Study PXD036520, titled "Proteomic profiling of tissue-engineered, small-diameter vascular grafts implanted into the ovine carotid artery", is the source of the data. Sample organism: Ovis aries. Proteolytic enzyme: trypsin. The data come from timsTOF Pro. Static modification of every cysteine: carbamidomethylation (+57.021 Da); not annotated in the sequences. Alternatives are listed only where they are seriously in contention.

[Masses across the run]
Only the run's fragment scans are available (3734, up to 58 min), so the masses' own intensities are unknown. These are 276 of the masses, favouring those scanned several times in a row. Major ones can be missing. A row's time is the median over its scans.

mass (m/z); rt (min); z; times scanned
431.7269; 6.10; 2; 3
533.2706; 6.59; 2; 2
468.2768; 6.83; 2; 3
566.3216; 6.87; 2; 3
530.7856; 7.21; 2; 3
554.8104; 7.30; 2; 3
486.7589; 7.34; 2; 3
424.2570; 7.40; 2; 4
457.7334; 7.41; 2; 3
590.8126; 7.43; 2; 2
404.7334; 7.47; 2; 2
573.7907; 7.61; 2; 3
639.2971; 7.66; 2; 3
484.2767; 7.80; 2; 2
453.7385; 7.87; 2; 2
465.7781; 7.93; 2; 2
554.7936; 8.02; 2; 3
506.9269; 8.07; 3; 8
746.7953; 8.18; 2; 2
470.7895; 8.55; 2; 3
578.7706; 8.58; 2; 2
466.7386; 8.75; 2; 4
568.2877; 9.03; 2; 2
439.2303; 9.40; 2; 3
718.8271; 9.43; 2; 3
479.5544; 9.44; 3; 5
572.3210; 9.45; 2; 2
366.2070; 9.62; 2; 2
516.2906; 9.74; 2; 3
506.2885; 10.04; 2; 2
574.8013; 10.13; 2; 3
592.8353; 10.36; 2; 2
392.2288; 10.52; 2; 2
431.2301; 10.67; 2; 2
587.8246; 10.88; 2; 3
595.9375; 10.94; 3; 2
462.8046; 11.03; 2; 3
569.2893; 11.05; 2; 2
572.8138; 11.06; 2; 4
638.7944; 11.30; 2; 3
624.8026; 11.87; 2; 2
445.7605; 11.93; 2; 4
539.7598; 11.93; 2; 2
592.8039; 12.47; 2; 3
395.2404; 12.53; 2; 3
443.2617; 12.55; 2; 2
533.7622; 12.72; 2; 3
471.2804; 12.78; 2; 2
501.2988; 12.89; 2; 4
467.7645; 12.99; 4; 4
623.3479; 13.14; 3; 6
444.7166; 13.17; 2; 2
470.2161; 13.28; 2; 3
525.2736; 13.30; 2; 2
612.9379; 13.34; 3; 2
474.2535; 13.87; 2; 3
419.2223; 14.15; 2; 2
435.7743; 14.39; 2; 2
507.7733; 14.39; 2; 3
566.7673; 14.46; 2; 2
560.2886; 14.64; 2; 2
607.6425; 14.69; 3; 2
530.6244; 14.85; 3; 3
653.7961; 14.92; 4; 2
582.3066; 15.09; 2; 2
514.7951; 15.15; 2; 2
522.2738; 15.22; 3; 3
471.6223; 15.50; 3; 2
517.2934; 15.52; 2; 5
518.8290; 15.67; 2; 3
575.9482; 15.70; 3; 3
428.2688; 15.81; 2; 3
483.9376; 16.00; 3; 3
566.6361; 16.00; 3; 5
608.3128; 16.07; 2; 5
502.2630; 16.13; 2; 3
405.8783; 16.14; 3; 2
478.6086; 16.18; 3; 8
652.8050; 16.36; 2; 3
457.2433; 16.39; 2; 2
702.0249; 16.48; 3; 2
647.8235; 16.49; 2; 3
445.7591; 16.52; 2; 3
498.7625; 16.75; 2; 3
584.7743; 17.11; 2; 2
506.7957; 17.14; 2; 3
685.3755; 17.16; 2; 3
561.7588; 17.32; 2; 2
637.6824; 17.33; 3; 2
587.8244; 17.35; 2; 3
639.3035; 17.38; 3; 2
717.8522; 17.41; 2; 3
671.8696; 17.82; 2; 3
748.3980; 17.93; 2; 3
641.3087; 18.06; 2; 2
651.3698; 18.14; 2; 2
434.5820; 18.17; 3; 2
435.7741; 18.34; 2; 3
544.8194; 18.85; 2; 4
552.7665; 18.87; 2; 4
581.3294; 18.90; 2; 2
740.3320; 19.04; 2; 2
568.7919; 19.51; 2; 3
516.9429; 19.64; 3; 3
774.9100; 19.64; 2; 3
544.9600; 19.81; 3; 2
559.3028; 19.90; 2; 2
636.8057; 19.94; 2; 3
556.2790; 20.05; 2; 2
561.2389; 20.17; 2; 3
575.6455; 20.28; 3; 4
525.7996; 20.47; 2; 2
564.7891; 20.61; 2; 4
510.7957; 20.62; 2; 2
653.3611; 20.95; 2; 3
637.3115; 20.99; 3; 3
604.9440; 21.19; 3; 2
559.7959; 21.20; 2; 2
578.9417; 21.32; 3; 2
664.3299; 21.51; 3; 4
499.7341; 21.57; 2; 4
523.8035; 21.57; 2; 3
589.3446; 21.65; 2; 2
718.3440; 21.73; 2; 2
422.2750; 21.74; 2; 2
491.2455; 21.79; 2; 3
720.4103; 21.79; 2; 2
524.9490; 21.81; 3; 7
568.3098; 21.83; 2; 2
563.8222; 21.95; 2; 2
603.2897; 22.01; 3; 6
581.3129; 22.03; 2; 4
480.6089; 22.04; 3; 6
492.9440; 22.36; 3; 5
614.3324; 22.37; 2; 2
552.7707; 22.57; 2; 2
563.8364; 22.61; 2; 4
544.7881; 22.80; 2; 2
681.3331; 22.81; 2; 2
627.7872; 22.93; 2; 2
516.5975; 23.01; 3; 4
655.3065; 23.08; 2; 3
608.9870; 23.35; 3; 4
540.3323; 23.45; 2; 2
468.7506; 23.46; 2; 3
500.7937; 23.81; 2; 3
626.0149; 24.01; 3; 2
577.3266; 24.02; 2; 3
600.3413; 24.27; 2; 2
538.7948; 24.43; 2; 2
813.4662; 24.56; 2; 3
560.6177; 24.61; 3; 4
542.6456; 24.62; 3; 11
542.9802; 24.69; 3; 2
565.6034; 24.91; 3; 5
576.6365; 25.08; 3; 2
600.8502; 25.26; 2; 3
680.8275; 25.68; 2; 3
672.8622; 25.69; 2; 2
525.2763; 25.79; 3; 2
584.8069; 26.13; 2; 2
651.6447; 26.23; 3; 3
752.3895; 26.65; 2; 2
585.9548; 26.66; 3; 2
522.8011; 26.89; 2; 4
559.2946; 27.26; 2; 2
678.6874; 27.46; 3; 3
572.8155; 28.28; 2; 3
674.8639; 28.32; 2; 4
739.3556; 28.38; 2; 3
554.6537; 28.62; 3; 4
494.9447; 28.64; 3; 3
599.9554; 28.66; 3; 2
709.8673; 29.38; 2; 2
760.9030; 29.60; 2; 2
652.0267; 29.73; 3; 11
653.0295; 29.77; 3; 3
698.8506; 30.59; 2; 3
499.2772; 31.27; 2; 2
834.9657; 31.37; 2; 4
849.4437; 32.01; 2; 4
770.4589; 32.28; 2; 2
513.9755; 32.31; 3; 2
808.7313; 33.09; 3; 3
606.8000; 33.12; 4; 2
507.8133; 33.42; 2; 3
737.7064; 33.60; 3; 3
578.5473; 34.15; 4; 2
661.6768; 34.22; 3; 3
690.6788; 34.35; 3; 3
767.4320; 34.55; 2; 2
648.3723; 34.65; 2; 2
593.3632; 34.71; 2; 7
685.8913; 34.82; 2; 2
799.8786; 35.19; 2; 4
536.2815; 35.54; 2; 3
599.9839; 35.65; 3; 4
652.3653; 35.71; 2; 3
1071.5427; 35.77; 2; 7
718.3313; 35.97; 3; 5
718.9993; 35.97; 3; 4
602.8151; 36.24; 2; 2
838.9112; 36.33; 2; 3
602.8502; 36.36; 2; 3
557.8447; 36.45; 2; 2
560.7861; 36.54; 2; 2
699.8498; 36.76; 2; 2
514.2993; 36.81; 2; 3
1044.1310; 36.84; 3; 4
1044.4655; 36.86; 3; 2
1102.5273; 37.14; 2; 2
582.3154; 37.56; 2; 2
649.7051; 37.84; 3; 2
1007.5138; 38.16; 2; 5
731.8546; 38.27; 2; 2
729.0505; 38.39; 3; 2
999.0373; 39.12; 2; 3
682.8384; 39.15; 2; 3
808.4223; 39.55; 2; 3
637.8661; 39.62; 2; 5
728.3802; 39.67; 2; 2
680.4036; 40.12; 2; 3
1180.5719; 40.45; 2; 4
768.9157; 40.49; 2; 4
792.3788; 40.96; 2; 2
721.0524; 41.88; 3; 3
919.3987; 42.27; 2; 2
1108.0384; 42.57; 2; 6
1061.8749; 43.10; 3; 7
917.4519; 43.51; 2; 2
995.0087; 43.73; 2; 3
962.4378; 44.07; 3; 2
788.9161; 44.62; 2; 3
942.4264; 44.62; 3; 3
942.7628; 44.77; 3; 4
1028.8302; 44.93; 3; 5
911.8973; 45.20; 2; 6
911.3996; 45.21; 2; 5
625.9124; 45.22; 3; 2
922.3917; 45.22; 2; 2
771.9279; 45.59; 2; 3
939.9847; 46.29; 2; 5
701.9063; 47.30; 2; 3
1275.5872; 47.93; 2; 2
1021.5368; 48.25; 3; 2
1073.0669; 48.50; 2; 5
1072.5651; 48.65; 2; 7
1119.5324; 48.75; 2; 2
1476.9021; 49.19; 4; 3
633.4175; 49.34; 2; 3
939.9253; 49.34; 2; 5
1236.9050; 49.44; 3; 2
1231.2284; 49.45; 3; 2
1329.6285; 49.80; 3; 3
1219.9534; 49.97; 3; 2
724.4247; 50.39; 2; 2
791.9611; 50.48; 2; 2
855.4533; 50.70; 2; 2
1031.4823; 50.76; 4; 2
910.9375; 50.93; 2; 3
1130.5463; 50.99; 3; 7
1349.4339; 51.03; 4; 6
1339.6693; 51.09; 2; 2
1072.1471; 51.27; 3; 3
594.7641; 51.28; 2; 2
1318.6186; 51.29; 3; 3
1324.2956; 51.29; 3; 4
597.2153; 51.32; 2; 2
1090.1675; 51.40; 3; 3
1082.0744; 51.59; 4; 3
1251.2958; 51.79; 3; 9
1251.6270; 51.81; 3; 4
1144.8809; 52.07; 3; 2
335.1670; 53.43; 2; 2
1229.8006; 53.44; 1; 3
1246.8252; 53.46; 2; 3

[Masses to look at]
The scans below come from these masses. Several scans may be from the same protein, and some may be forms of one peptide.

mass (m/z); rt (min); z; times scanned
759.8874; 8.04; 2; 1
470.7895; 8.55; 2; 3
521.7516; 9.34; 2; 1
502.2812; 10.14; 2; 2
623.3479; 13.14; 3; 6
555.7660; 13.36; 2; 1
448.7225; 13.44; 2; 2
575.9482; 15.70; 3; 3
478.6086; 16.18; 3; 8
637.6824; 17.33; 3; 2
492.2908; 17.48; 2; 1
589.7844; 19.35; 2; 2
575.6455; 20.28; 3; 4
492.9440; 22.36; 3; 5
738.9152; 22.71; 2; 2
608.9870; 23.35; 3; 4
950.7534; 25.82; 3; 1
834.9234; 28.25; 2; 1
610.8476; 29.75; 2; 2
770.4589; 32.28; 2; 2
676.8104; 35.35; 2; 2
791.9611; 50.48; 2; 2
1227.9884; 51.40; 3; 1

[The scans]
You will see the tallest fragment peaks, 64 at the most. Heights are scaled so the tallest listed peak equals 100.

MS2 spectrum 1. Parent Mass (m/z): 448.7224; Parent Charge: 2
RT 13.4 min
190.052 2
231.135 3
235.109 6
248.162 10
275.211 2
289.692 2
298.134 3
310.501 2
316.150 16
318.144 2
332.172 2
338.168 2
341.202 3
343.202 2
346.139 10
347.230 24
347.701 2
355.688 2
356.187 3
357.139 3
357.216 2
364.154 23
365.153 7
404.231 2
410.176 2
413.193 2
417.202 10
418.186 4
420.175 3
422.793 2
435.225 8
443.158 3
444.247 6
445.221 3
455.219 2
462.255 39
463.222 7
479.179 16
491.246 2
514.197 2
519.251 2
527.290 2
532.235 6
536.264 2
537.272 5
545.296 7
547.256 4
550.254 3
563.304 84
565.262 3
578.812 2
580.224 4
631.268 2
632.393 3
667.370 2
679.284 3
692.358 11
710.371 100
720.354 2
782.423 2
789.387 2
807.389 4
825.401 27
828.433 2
Ions assigned: 248.162: y2, 347.230: y3, 462.255: y4, 563.304: y5, 710.371: y6, 355.688: y6++, 825.401: y7, 231.135: y2-NH3, 444.247: y4-H2O, 545.296: y5-H2O, 692.358: y6-H2O, 807.389: y7-H2O, 631.268: b6-H2O, 316.150: int. TDV, 417.202: int. TDVT, 463.222: int. FTDV, 479.179: int. DFTD
Plausible peptides: {"ADFTDVTK": "99%"}
Source protein: Albumin (ALB, P14639)

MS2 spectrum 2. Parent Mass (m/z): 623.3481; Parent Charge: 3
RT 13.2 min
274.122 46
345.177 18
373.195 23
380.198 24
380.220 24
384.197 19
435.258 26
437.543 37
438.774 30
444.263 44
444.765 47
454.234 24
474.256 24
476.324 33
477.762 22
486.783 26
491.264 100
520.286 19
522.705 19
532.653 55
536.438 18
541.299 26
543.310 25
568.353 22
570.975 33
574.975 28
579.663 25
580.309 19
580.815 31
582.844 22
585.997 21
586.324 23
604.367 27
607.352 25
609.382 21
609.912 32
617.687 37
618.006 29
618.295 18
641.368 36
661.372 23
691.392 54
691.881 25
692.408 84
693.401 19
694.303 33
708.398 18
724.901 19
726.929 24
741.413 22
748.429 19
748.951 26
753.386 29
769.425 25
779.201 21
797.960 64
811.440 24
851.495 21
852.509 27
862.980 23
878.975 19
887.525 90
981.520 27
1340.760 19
Ions assigned: 604.367: y5, 691.392: y6, 887.525: y8, 444.263: y8++, 691.881: y12++, 748.429: y13++, 797.960: y14++, 274.122: b2, 373.195: b3, 981.520: b8, 491.264: b8++, 435.258: y8-H2O++, 580.815: b10-NH3++, 345.177: int. SEK, 541.299: int. PVSEK, 444.765: y8++ isotope
Plausible peptides: {"LCVLHEKTPVSEKVTK": "90%"}
Source protein: Albumin (ALB, P14639)

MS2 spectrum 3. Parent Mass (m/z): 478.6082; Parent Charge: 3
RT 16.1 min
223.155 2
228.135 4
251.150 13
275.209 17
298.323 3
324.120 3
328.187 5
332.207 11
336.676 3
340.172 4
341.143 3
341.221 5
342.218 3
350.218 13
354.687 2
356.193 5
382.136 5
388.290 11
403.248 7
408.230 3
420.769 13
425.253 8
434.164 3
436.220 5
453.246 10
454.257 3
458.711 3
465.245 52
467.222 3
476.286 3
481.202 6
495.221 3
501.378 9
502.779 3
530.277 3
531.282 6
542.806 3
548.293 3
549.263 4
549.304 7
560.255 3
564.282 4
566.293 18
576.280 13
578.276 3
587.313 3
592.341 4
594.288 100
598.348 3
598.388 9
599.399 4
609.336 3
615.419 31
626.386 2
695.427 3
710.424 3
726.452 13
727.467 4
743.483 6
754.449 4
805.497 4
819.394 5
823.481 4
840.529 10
Ions assigned: 275.209: y2, 388.290: y3, 501.378: y4, 615.419: y5, 743.483: y6, 840.529: y7, 420.769: y7++, 542.806: y9++, 592.341: y10++, 251.150: b2, 350.218: b3, 465.245: b4, 594.288: b5, 819.394: b7, 467.222: b8++, 598.388: y5-NH3, 726.452: y6-NH3, 476.286: y8-H2O++, 332.207: b3-H2O, 576.280: b5-H2O, 458.711: b8-NH3++, 223.155: a2, 566.293: a5, 228.135: int. NL, 328.187: int. LVD, 341.221: int. NLI, 356.193: int. QNL, 453.246: int. PQNL
Plausible peptides: {"HLVDEPQNLIKK": "99%"}
Source protein: Albumin (ALB, P14639)

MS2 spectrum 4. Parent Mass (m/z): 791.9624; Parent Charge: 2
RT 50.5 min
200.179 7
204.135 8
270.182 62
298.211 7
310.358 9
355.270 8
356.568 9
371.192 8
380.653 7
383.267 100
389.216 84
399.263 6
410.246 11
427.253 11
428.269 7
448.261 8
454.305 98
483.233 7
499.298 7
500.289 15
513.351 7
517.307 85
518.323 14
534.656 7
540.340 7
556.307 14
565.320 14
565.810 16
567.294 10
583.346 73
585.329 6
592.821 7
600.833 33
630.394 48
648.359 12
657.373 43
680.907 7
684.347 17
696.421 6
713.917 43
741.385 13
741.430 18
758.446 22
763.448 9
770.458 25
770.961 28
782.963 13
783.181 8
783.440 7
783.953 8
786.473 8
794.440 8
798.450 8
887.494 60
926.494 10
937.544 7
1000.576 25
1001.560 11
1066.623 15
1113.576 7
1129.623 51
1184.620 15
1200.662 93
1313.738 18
Ions assigned: 204.135: y2, 389.216: y4, 517.307: y5, 630.394: y6, 758.446: y7, 887.494: y8, 1000.576: y9, 1129.623: y10, 565.320: y10++, 1200.662: y11, 600.833: y11++, 1313.738: y12, 657.373: y12++, 713.917: y13++, 270.182: b2, 383.267: b3, 454.305: b4, 583.346: b5, 696.421: b6, 1066.623: b9, 500.289: y5-NH3, 741.430: y7-NH3, 556.307: y10-H2O++, 648.359: y12-H2O++, 355.270: a3, 782.963: p-H2O++, 783.440: p-NH3++, 298.211: int. LLA, 371.192: int. LEQ, 427.253: int. LLAE
Plausible peptides: {"(carb)-ILLAELEQLKGQGK": "90%"}
Source protein: Vimentin (JEQ12_004197, A0A6P3EK74)

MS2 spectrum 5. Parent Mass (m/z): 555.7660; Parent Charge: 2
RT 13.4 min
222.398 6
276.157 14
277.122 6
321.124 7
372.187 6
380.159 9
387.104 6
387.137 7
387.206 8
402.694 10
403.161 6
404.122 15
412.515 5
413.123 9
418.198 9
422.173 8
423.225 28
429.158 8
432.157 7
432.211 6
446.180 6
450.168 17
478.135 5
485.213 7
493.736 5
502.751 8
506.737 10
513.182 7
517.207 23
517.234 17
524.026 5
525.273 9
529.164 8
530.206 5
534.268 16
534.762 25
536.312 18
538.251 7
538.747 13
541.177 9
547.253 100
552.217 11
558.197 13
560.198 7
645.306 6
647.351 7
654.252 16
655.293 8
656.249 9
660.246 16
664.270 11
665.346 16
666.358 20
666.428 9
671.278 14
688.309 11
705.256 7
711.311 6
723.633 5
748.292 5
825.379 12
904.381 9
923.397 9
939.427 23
Ions assigned: 276.157: y2, 423.225: y3, 536.312: y4, 665.346: y5, 825.379: y6, 939.427: y7, 446.180: b3, 688.309: b5, 418.198: b6++, 647.351: y5-H2O, 429.158: b3-NH3, 558.197: b4-NH3, 671.278: b5-NH3, 547.253: p-NH3++, 404.122: int. NCE, 517.207: int. NCEL
Plausible peptides: {"K(carb)NCELFEK": "65%", "(carb)-KNCELFEK": "25%"}
Source protein: Albumin (ALB, P14639)

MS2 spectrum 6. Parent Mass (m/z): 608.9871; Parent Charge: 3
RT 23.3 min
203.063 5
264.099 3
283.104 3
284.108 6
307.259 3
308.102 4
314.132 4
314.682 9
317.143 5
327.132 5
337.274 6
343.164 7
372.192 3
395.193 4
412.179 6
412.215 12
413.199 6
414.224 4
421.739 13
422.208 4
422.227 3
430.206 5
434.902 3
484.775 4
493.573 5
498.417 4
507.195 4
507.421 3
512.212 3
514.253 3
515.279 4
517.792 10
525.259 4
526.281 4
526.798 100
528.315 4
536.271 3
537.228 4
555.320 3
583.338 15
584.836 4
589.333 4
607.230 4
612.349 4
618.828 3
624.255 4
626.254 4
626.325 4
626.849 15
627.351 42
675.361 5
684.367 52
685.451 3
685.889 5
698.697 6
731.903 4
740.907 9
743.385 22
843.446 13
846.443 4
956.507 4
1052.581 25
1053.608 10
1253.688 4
Ions assigned: 314.682: y5++, 743.385: y6, 372.192: y6++, 1052.581: y9, 526.798: y9++, 583.338: y10++, 626.849: y11++, 684.367: y12++, 740.907: y13++, 517.792: y9-H2O++, 675.361: y12-H2O++, 731.903: y13-H2O++, 327.132: b3-H2O, 317.143: a3, 343.164: int. NLD
Plausible peptides: {"ETNLDSLPLVDTHSKR": "90%"}
Source protein: Vimentin (JEQ12_004197, A0A6P3EK74)

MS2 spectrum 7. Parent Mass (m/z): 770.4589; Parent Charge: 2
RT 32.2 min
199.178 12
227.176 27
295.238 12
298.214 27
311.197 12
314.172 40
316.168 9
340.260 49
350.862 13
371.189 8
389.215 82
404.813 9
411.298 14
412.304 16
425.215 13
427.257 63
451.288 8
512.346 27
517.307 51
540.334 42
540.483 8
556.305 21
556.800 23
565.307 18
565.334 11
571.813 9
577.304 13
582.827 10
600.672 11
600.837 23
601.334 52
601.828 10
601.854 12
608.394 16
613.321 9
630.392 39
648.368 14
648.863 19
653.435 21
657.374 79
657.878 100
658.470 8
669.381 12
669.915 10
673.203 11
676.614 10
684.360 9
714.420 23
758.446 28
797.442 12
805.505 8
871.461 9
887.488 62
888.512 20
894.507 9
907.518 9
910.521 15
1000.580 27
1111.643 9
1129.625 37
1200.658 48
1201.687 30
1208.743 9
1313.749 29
Compared with scan 4, the neutral mass is about 43.01 Da lighter. The peaks in common include scan 4's y8, y9, y10, y10++, y11, y11++, y12 and y12++. Shifted by that mass: scan 4's b2 to 227.176, b3 to 340.260, b4 to 411.298, b5 to 540.334.
Ions assigned: 389.215: y4, 517.307: y5, 630.392: y6, 758.446: y7, 887.488: y8, 1000.580: y9, 1129.625: y10, 565.307: y10++, 1200.658: y11, 600.837: y11++, 1313.749: y12, 657.374: y12++, 227.176: b2, 340.260: b3, 411.298: b4, 540.334: b5, 653.435: b6, 910.521: b8, 1208.743: b11, 556.305: y10-H2O++, 556.800: y10-NH3++, 648.368: y12-H2O++, 648.863: y12-NH3++, 199.178: a2, 512.346: a5, 298.214: int. LLA, 314.172: int. LAE, 427.257: int. LLAE, 657.878: y12++ isotope
Plausible peptides: {"ILLAELEQLKGQGK": "99%"}
Source protein: Vimentin (JEQ12_004197, A0A6P3EK74)

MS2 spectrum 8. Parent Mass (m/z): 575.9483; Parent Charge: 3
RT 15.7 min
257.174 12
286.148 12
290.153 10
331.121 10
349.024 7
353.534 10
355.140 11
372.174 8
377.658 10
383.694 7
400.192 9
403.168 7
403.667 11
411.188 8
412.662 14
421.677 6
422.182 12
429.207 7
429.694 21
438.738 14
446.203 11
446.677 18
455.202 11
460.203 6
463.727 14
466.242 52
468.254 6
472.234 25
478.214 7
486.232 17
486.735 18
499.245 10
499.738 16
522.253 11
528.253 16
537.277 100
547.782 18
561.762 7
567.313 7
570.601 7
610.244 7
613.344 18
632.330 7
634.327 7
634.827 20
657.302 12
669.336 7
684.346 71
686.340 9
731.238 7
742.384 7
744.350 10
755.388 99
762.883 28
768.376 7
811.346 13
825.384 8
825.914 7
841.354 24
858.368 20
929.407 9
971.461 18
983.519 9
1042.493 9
Ions assigned: 466.242: y3, 537.277: y4, 684.346: y5, 755.388: y6, 634.327: y10++, 762.883: y12++, 331.121: b3, 372.174: b6++, 858.368: b7, 429.694: b7++, 971.461: b8, 486.232: b8++, 1042.493: b9, 286.148: y2-NH3, 841.354: b7-NH3, 290.153: int. AFA, 400.192: int. RQD, 528.253: int. NEQR, 486.735: b8++ isotope
Plausible peptides: {"SNEQRQDIAFAYQR": "99%"}
Source protein: Annexin A2 (ANXA2, A2SW69)

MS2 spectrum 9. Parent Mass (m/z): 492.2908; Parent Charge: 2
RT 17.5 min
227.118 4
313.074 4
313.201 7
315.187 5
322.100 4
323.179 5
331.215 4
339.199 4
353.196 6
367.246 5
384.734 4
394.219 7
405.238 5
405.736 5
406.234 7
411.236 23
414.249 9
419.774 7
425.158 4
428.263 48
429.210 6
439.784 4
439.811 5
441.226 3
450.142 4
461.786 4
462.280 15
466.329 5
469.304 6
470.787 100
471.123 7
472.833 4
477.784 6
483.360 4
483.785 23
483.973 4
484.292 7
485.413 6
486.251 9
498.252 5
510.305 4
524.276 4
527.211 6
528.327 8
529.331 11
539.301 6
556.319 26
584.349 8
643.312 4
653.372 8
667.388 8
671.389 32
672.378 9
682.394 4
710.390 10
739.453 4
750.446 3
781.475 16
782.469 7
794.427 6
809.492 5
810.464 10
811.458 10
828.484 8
Ions assigned: 331.215: y3, 428.263: y4, 584.349: y6, 671.389: y7, 414.249: y8++, 313.201: b2, 556.319: b5, 653.372: b6, 710.390: b7, 405.238: b8++, 411.236: y4-NH3, 510.305: y5-NH3, 809.492: y8-H2O, 810.464: y8-NH3, 405.736: y8-NH3++, 539.301: b5-NH3, 528.327: a5, 483.785: p-NH3++
Plausible peptides: {"(carb)-LRSGVPGVR": "85%"}
Source protein: Vimentin (JEQ12_004197, A0A6P3EK74)

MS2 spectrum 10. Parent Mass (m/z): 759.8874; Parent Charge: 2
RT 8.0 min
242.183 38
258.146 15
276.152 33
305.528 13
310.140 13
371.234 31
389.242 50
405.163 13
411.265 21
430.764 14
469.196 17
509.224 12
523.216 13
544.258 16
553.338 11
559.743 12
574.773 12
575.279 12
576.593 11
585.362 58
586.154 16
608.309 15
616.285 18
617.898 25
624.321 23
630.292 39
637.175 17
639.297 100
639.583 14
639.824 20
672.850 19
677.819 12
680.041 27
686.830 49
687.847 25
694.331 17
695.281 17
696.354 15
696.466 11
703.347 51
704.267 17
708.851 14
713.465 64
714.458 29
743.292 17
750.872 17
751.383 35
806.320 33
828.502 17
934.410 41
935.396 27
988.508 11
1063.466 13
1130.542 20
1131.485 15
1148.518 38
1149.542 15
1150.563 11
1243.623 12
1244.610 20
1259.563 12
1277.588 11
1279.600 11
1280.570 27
Ions assigned: 276.152: y2, 389.242: y3, 585.362: y5, 713.465: y6, 988.508: y8, 574.773: y9++, 1277.588: y10, 639.297: y10++, 703.347: y11++, 242.183: b2, 371.234: b3, 806.320: b6, 934.410: b7, 1130.542: b9, 1243.623: b10, 686.830: b11++, 258.146: y2-H2O, 1259.563: y10-H2O, 630.292: y10-H2O++, 694.331: y11-H2O++, 677.819: b11-H2O++, 750.872: p-H2O++, 751.383: p-NH3++, 575.279: y9++ isotope
Plausible peptides: {"LKECCDKPVLEK": "99%"}
Source protein: Albumin (ALB, P14639)

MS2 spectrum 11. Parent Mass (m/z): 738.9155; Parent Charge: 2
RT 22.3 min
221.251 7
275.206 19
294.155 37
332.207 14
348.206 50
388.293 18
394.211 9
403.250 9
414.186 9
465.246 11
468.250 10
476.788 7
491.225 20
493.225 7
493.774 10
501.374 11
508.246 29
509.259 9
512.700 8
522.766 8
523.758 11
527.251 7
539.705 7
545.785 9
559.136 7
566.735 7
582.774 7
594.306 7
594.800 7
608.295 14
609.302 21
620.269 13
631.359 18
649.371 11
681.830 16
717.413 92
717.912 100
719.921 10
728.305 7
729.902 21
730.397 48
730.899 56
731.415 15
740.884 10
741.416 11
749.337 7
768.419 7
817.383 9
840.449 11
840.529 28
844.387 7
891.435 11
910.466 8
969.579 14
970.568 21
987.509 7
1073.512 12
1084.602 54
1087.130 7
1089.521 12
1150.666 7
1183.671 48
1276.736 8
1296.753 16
Relative to scan 3, the neutral mass is about 43.01 Da heavier. The peaks in common include that scan's y2, y3, y4 and y7. Shifted by that mass: that scan's b2 to 294.155, b4 to 508.246.
Ions assigned: 275.206: y2, 388.293: y3, 501.374: y4, 840.529: y7, 969.579: y8, 1084.602: y9, 1183.671: y10, 1296.753: y11, 294.155: b2, 508.246: b4, 1089.521: b9, 844.387: b7-H2O, 729.902: p-H2O++, 730.397: p-NH3++, 730.899: p-NH3++ isotope
Plausible peptides: {"(carb)-HLVDEPQNLIKK": "90%"}
Source protein: Albumin (ALB, P14639)

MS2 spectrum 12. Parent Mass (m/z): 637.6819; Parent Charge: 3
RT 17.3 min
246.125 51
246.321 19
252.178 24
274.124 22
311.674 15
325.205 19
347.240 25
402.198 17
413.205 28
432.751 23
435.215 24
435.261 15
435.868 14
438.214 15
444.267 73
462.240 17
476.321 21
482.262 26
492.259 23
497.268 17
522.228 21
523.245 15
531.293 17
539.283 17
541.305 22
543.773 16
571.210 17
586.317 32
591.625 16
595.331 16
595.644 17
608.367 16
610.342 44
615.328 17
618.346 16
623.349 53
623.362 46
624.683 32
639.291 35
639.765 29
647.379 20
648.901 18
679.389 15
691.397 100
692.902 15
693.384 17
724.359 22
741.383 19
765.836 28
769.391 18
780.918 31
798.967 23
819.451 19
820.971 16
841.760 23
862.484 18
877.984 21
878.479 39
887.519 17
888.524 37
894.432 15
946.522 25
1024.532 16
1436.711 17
Ions assigned: no ion series assigned
Plausible peptides: unidentified

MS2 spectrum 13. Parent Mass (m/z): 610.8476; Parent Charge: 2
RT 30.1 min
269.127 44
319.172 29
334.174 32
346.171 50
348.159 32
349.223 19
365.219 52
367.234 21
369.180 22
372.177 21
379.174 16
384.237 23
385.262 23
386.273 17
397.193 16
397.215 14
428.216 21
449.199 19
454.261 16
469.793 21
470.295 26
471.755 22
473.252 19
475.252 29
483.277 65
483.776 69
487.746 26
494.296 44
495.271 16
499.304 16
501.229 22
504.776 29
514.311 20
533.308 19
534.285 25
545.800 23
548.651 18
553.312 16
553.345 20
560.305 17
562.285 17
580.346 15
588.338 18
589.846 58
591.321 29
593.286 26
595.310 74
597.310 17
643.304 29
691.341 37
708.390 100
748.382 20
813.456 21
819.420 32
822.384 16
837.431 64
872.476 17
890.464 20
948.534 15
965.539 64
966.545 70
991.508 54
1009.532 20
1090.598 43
Ions assigned: 365.219: y3, 595.310: y5, 708.390: y6, 837.431: y7, 965.539: y8, 483.277: y8++, 819.420: y7-H2O, 367.234: b3-NH3, 348.159: int. EFA, 470.295: int. VKEL, 483.776: y8++ isotope, 966.545: y8 isotope
Plausible peptides: {"(carb)-LVKELTEFAK": "45%", "LVK(carb)ELTEFAK": "45%"}
Source protein: Albumin (ALB, P14639)

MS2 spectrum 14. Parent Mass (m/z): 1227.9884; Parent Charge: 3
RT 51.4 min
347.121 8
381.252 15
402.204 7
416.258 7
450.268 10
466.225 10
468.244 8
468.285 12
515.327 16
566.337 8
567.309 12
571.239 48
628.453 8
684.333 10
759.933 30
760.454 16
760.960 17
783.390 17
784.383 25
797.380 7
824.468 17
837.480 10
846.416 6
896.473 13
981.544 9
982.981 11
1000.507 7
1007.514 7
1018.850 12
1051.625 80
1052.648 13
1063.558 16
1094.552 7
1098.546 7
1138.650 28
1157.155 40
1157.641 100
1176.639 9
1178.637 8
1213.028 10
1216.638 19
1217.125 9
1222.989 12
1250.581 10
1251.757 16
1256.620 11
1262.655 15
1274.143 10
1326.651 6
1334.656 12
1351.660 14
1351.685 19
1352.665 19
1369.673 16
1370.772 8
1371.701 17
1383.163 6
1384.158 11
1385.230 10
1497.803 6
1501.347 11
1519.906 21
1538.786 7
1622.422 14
Ions assigned: 416.258: y3, 515.327: y4, 1051.625: y10, 1138.650: y11, 1251.757: y12, 824.468: y16++, 1157.155: y23++, 571.239: b6, 684.333: b7, 783.390: b8, 896.473: b9, 1098.546: b11, 1256.620: b13, 1369.673: b14, 1385.230: y28-NH3++, 1351.685: b14-H2O, 381.252: int. PAVL, 468.285: int. PAVLS
Plausible peptides: {"DSAPAELVLSDGTLPAPELSAEPAVLSPTPGALVQLR": "90%"}
Source protein: Ig-like domain-containing protein (JEQ12_005802, A0A836CZR9)

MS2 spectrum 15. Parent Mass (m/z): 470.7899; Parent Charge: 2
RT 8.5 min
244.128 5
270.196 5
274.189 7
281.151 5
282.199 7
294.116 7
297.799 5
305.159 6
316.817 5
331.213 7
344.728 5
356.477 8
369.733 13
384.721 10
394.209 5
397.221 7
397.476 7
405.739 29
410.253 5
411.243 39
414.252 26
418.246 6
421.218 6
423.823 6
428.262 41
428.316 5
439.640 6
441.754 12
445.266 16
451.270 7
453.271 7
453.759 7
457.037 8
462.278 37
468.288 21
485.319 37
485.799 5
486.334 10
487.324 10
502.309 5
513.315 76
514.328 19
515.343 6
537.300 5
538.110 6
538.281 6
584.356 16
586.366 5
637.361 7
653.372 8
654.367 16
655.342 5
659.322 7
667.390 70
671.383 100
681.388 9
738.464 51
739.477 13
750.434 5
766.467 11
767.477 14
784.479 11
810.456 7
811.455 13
Against scan 9, the neutral mass is about 43.00 Da lighter. The peaks in common include scan 9's y3, y4, y6 and y7. Shifted by that mass: that scan's b2 to 270.196, b5 to 513.315, b7 to 667.390.
Ions assigned: 274.189: y2, 331.213: y3, 428.262: y4, 584.356: y6, 671.383: y7, 270.196: b2, 414.252: b4, 513.315: b5, 667.390: b7, 766.467: b8, 410.253: y4-H2O, 411.243: y4-NH3, 653.372: y7-H2O, 654.367: y7-NH3, 810.456: y8-NH3, 405.739: y8-NH3++, 397.221: b4-NH3, 485.319: a5, 738.464: a8, 462.278: p-NH3++
Plausible peptides: {"LRSGVPGVR": "99%"}
Source protein: Vimentin (JEQ12_004197, A0A6P3EK74)

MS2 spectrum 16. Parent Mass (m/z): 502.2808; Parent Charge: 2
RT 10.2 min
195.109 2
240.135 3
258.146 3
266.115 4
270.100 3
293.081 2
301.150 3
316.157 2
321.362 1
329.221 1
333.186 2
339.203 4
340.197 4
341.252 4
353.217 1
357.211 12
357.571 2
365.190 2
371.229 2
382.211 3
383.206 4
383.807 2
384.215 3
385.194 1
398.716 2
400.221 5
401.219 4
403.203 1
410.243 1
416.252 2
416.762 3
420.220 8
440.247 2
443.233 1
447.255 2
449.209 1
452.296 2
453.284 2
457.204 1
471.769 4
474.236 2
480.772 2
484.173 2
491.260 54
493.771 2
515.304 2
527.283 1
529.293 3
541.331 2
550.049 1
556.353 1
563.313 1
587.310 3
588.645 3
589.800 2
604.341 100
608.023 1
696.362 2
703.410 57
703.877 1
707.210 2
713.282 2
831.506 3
Ions assigned: 333.186: y3, 420.220: y4, 491.260: y5, 604.341: y6, 703.410: y7, 831.506: y8, 416.252: y8++, 301.150: b2, 400.221: b3, 316.157: y3-NH3, 474.236: y5-NH3, 587.310: y6-NH3, 382.211: b3-H2O, 493.771: p-NH3++, 341.252: int. KVL, 371.229: int. VLAS
Plausible peptides: {"(carb)-EKVLASSAR": "85%"}
Source protein: Albumin (ALB, P14639)

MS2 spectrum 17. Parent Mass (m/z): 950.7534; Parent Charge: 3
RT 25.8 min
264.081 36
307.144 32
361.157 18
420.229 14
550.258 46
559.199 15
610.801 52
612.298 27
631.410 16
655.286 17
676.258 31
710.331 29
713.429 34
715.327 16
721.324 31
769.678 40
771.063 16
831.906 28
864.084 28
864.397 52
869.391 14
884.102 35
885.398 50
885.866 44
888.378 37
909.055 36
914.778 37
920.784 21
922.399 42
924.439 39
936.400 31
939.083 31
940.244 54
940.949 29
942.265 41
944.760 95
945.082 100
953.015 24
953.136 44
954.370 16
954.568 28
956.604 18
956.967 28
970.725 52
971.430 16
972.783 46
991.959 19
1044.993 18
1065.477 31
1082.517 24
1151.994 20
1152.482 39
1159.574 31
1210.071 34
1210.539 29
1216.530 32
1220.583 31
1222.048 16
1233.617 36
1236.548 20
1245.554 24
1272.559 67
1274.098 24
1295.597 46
Ions assigned: 307.144: y2, 420.229: y3, 721.324: y6, 1082.517: y9, 831.906: y14++, 1245.554: y22++, 361.157: b3, 676.258: b6, 1065.477: b19++, 1272.559: b23++, 1236.548: y22-H2O++, 944.760: p-H2O+++, 945.082: p-NH3+++
Plausible peptides: {"TCVADESHAGCDKSLHTLFGDELCK": "90%"}
Source protein: Albumin (ALB, P14639)

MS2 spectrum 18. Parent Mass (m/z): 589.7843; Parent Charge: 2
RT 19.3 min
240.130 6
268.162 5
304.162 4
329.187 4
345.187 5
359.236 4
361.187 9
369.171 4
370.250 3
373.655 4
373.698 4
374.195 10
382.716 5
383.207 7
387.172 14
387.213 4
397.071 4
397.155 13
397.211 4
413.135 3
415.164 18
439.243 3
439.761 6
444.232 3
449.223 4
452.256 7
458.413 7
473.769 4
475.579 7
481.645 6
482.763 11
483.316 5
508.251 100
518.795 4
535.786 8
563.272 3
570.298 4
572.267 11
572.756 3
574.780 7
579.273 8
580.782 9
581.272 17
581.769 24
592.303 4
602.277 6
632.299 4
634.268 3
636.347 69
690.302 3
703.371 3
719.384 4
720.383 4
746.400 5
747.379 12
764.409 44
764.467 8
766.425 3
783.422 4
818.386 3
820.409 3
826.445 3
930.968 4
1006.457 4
Ions assigned: no ion series assigned
Plausible peptides: no reliable match

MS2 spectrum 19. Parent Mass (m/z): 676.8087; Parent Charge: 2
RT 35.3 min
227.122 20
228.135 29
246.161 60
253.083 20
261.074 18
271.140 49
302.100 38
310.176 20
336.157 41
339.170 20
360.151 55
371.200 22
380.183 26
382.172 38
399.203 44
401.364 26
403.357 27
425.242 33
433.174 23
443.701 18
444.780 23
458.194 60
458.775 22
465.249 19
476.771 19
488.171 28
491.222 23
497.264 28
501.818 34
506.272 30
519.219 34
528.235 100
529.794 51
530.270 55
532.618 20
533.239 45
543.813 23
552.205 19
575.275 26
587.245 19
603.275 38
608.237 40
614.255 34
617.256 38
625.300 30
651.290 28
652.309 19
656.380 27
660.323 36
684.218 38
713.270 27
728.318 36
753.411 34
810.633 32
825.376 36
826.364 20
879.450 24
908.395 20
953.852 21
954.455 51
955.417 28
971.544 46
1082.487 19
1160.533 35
Ions assigned: 310.176: y2, 625.300: y4, 825.376: y6, 1082.487: y8, 271.140: b2, 399.203: b3, 528.235: b4, 728.318: b6, 533.239: y8-NH3++, 382.172: b3-NH3, 371.200: a3, 608.237: int. EEWY
Plausible peptides: {"(carb)-NLQEAEEWYK": "80%"}
Source protein: Vimentin (JEQ12_004197, A0A6P3EK74), if the peptide is right

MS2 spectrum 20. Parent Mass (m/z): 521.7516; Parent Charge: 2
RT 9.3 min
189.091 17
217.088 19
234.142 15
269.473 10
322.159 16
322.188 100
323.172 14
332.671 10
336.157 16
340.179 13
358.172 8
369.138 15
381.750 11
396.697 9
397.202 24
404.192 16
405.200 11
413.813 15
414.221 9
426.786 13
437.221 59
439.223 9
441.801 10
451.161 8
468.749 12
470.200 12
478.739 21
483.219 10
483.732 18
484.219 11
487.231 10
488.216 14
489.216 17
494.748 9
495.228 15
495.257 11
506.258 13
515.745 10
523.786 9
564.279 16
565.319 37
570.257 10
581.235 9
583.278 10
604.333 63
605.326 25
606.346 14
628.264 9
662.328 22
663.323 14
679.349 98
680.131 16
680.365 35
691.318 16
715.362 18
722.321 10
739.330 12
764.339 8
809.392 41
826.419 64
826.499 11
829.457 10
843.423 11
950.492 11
Ions assigned: 322.188: y2, 437.221: y3, 565.319: y4, 679.349: y5, 340.179: y5++, 826.419: y6, 662.328: y5-NH3, 809.392: y6-NH3, 405.200: y6-NH3++, 336.157: a3, 358.172: int. NKD
Plausible peptides: {"SEFNKDFR": "99%"}
Source protein: Tetraspanin (JEQ12_014628, A0A836A892)

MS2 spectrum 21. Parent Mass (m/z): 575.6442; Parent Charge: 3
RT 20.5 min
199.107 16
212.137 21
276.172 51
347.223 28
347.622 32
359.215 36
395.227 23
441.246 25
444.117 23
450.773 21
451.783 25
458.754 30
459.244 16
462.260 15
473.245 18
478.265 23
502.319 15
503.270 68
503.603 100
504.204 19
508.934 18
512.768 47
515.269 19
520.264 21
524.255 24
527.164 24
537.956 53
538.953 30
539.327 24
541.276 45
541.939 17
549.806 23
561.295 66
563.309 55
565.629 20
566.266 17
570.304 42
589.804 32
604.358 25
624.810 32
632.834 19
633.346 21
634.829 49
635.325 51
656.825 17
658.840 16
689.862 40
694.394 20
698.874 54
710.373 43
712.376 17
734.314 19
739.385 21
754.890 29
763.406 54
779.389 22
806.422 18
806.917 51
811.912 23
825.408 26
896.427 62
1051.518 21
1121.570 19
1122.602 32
Compared with scan 1, the neutral mass is about 828.48 Da heavier. Recurring here: that scan's y3, y4, y5, y6 and y7.
Ions assigned: 347.223: y3, 462.260: y4, 563.309: y5, 710.373: y6, 825.408: y7, 896.427: y8, 512.768: y9++, 1121.570: y10, 561.295: y10++, 634.829: y11++, 698.874: y12++, 806.422: y14++, 450.773: b8++, 689.862: b12++, 739.385: b13++, 635.325: y11++ isotope
Plausible peptides: {"LSQKFPKADFTDVTK": "99%"}
Source protein: Albumin (ALB, P14639)

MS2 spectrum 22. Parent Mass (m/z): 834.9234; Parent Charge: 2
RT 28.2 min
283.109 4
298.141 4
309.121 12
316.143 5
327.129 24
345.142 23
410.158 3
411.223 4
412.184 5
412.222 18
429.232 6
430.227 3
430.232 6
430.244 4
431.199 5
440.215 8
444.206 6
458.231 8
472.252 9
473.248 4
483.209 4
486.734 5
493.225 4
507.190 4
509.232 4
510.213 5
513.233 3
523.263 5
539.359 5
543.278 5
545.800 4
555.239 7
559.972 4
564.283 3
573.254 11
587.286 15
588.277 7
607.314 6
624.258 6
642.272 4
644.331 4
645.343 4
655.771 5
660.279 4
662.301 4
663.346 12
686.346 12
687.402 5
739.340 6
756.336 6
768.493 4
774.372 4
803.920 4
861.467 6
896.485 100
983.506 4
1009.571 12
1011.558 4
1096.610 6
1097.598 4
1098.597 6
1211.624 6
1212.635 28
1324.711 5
Ions assigned: 472.252: y4, 587.286: y5, 686.346: y6, 896.485: y8, 1009.571: y9, 1096.610: y10, 1211.624: y11, 1324.711: y12, 345.142: b3, 458.231: b4, 573.254: b5, 660.279: b6, 983.506: b9, 327.129: b3-H2O, 440.215: b4-H2O, 555.239: b5-H2O, 642.272: b6-H2O, 756.336: b7-NH3, 430.232: a4, 429.232: int. LDSL, 444.206: int. TNLD, 663.346: int. PLVDTH
Plausible peptides: {"ETNLDSLPLVDTHSK": "99%"}
Source protein: Vimentin (JEQ12_004197, A0A6P3EK74)

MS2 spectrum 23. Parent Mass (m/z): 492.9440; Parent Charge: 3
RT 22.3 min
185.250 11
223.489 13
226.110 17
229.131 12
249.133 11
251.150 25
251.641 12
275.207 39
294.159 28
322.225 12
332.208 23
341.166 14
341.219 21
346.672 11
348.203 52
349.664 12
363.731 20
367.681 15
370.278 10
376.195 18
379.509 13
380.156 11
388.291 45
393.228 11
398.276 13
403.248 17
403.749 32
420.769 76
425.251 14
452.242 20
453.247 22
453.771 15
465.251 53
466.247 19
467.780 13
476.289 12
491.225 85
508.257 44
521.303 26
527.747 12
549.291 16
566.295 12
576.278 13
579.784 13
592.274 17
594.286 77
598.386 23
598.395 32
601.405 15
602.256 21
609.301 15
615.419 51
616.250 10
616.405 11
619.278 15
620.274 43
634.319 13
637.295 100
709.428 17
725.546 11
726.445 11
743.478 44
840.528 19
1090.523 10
Same neutral mass as scan 11, in a different charge state and at about the same time. The peaks in common include that scan's b2, b4, y2, y3 and y7.
Ions assigned: 275.207: y2, 388.291: y3, 615.419: y5, 743.478: y6, 840.528: y7, 420.769: y7++, 294.159: b2, 393.228: b3, 508.257: b4, 637.295: b5, 367.681: b6++, 598.395: y5-NH3, 726.445: y6-NH3, 363.731: y6-NH3++, 476.289: y8-H2O++, 619.278: b5-H2O, 609.301: a5, 341.219: int. NLI, 453.247: int. PQNL
Plausible peptides: {"(carb)-HLVDEPQNLIKK": "55%"}
Source protein: Albumin (ALB, P14639), if the peptide is right

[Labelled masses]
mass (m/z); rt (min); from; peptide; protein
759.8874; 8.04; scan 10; LKECCDKPVLEK; ALB
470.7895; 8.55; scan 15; LRSGVPGVR; Vimentin (A0A6P3EK74)
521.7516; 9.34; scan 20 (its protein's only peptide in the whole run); SEFNKDFR; Tetraspanin (A0A836A892) (rests on one peptide)
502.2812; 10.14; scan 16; (carb)-EKVLASSAR; ALB
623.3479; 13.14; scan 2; LCVLHEKTPVSEKVTK; ALB
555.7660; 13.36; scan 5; K(carb)NCELFEK (site uncertain); ALB
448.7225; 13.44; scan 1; ADFTDVTK; ALB
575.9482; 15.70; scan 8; SNEQRQDIAFAYQR; ANXA2
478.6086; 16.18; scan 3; HLVDEPQNLIKK; ALB
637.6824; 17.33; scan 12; unlabelled; -
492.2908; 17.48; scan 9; (carb)-LRSGVPGVR; Vimentin (A0A6P3EK74)
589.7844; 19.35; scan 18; unlabelled; -
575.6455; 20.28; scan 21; LSQKFPKADFTDVTK; ALB
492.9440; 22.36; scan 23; (carb)-HLVDEPQNLIKK (uncertain); ALB, if the peptide is right
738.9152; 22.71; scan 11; (carb)-HLVDEPQNLIKK; ALB
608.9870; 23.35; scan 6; ETNLDSLPLVDTHSKR; Vimentin (A0A6P3EK74)
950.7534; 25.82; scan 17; TCVADESHAGCDKSLHTLFGDELCK; ALB
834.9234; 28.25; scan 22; ETNLDSLPLVDTHSK; Vimentin (A0A6P3EK74)
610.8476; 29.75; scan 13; (carb)-LVKELTEFAK (site uncertain); ALB
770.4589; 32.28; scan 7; ILLAELEQLKGQGK; Vimentin (A0A6P3EK74)
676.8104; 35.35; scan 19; (carb)-NLQEAEEWYK (uncertain); Vimentin (A0A6P3EK74), if the peptide is right
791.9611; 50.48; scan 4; (carb)-ILLAELEQLKGQGK; Vimentin (A0A6P3EK74)
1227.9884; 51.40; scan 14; DSAPAELVLSDGTLPAPELSAEPAVLSPTPGALVQLR; Ig-like domain-containing protein (A0A836CZR9)

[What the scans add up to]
- Scans 1, 2, 3, 5, 10, 11, 13, 16, 17 and 21: 9 peptides of Albumin (ALB, P14639). These scans cover residues 66-100, 210-218, 242-256, 298-309, 402-420 and 483-498 of its 607 residues. Scan 23 may belong here too.
- Scans 4, 6, 7, 9, 15 and 22: 4 peptides of Vimentin (JEQ12_004197, A0A6P3EK74). These scans cover residues 70-78, 130-143 and 425-440 of its 466 residues. Scan 19 may belong here too.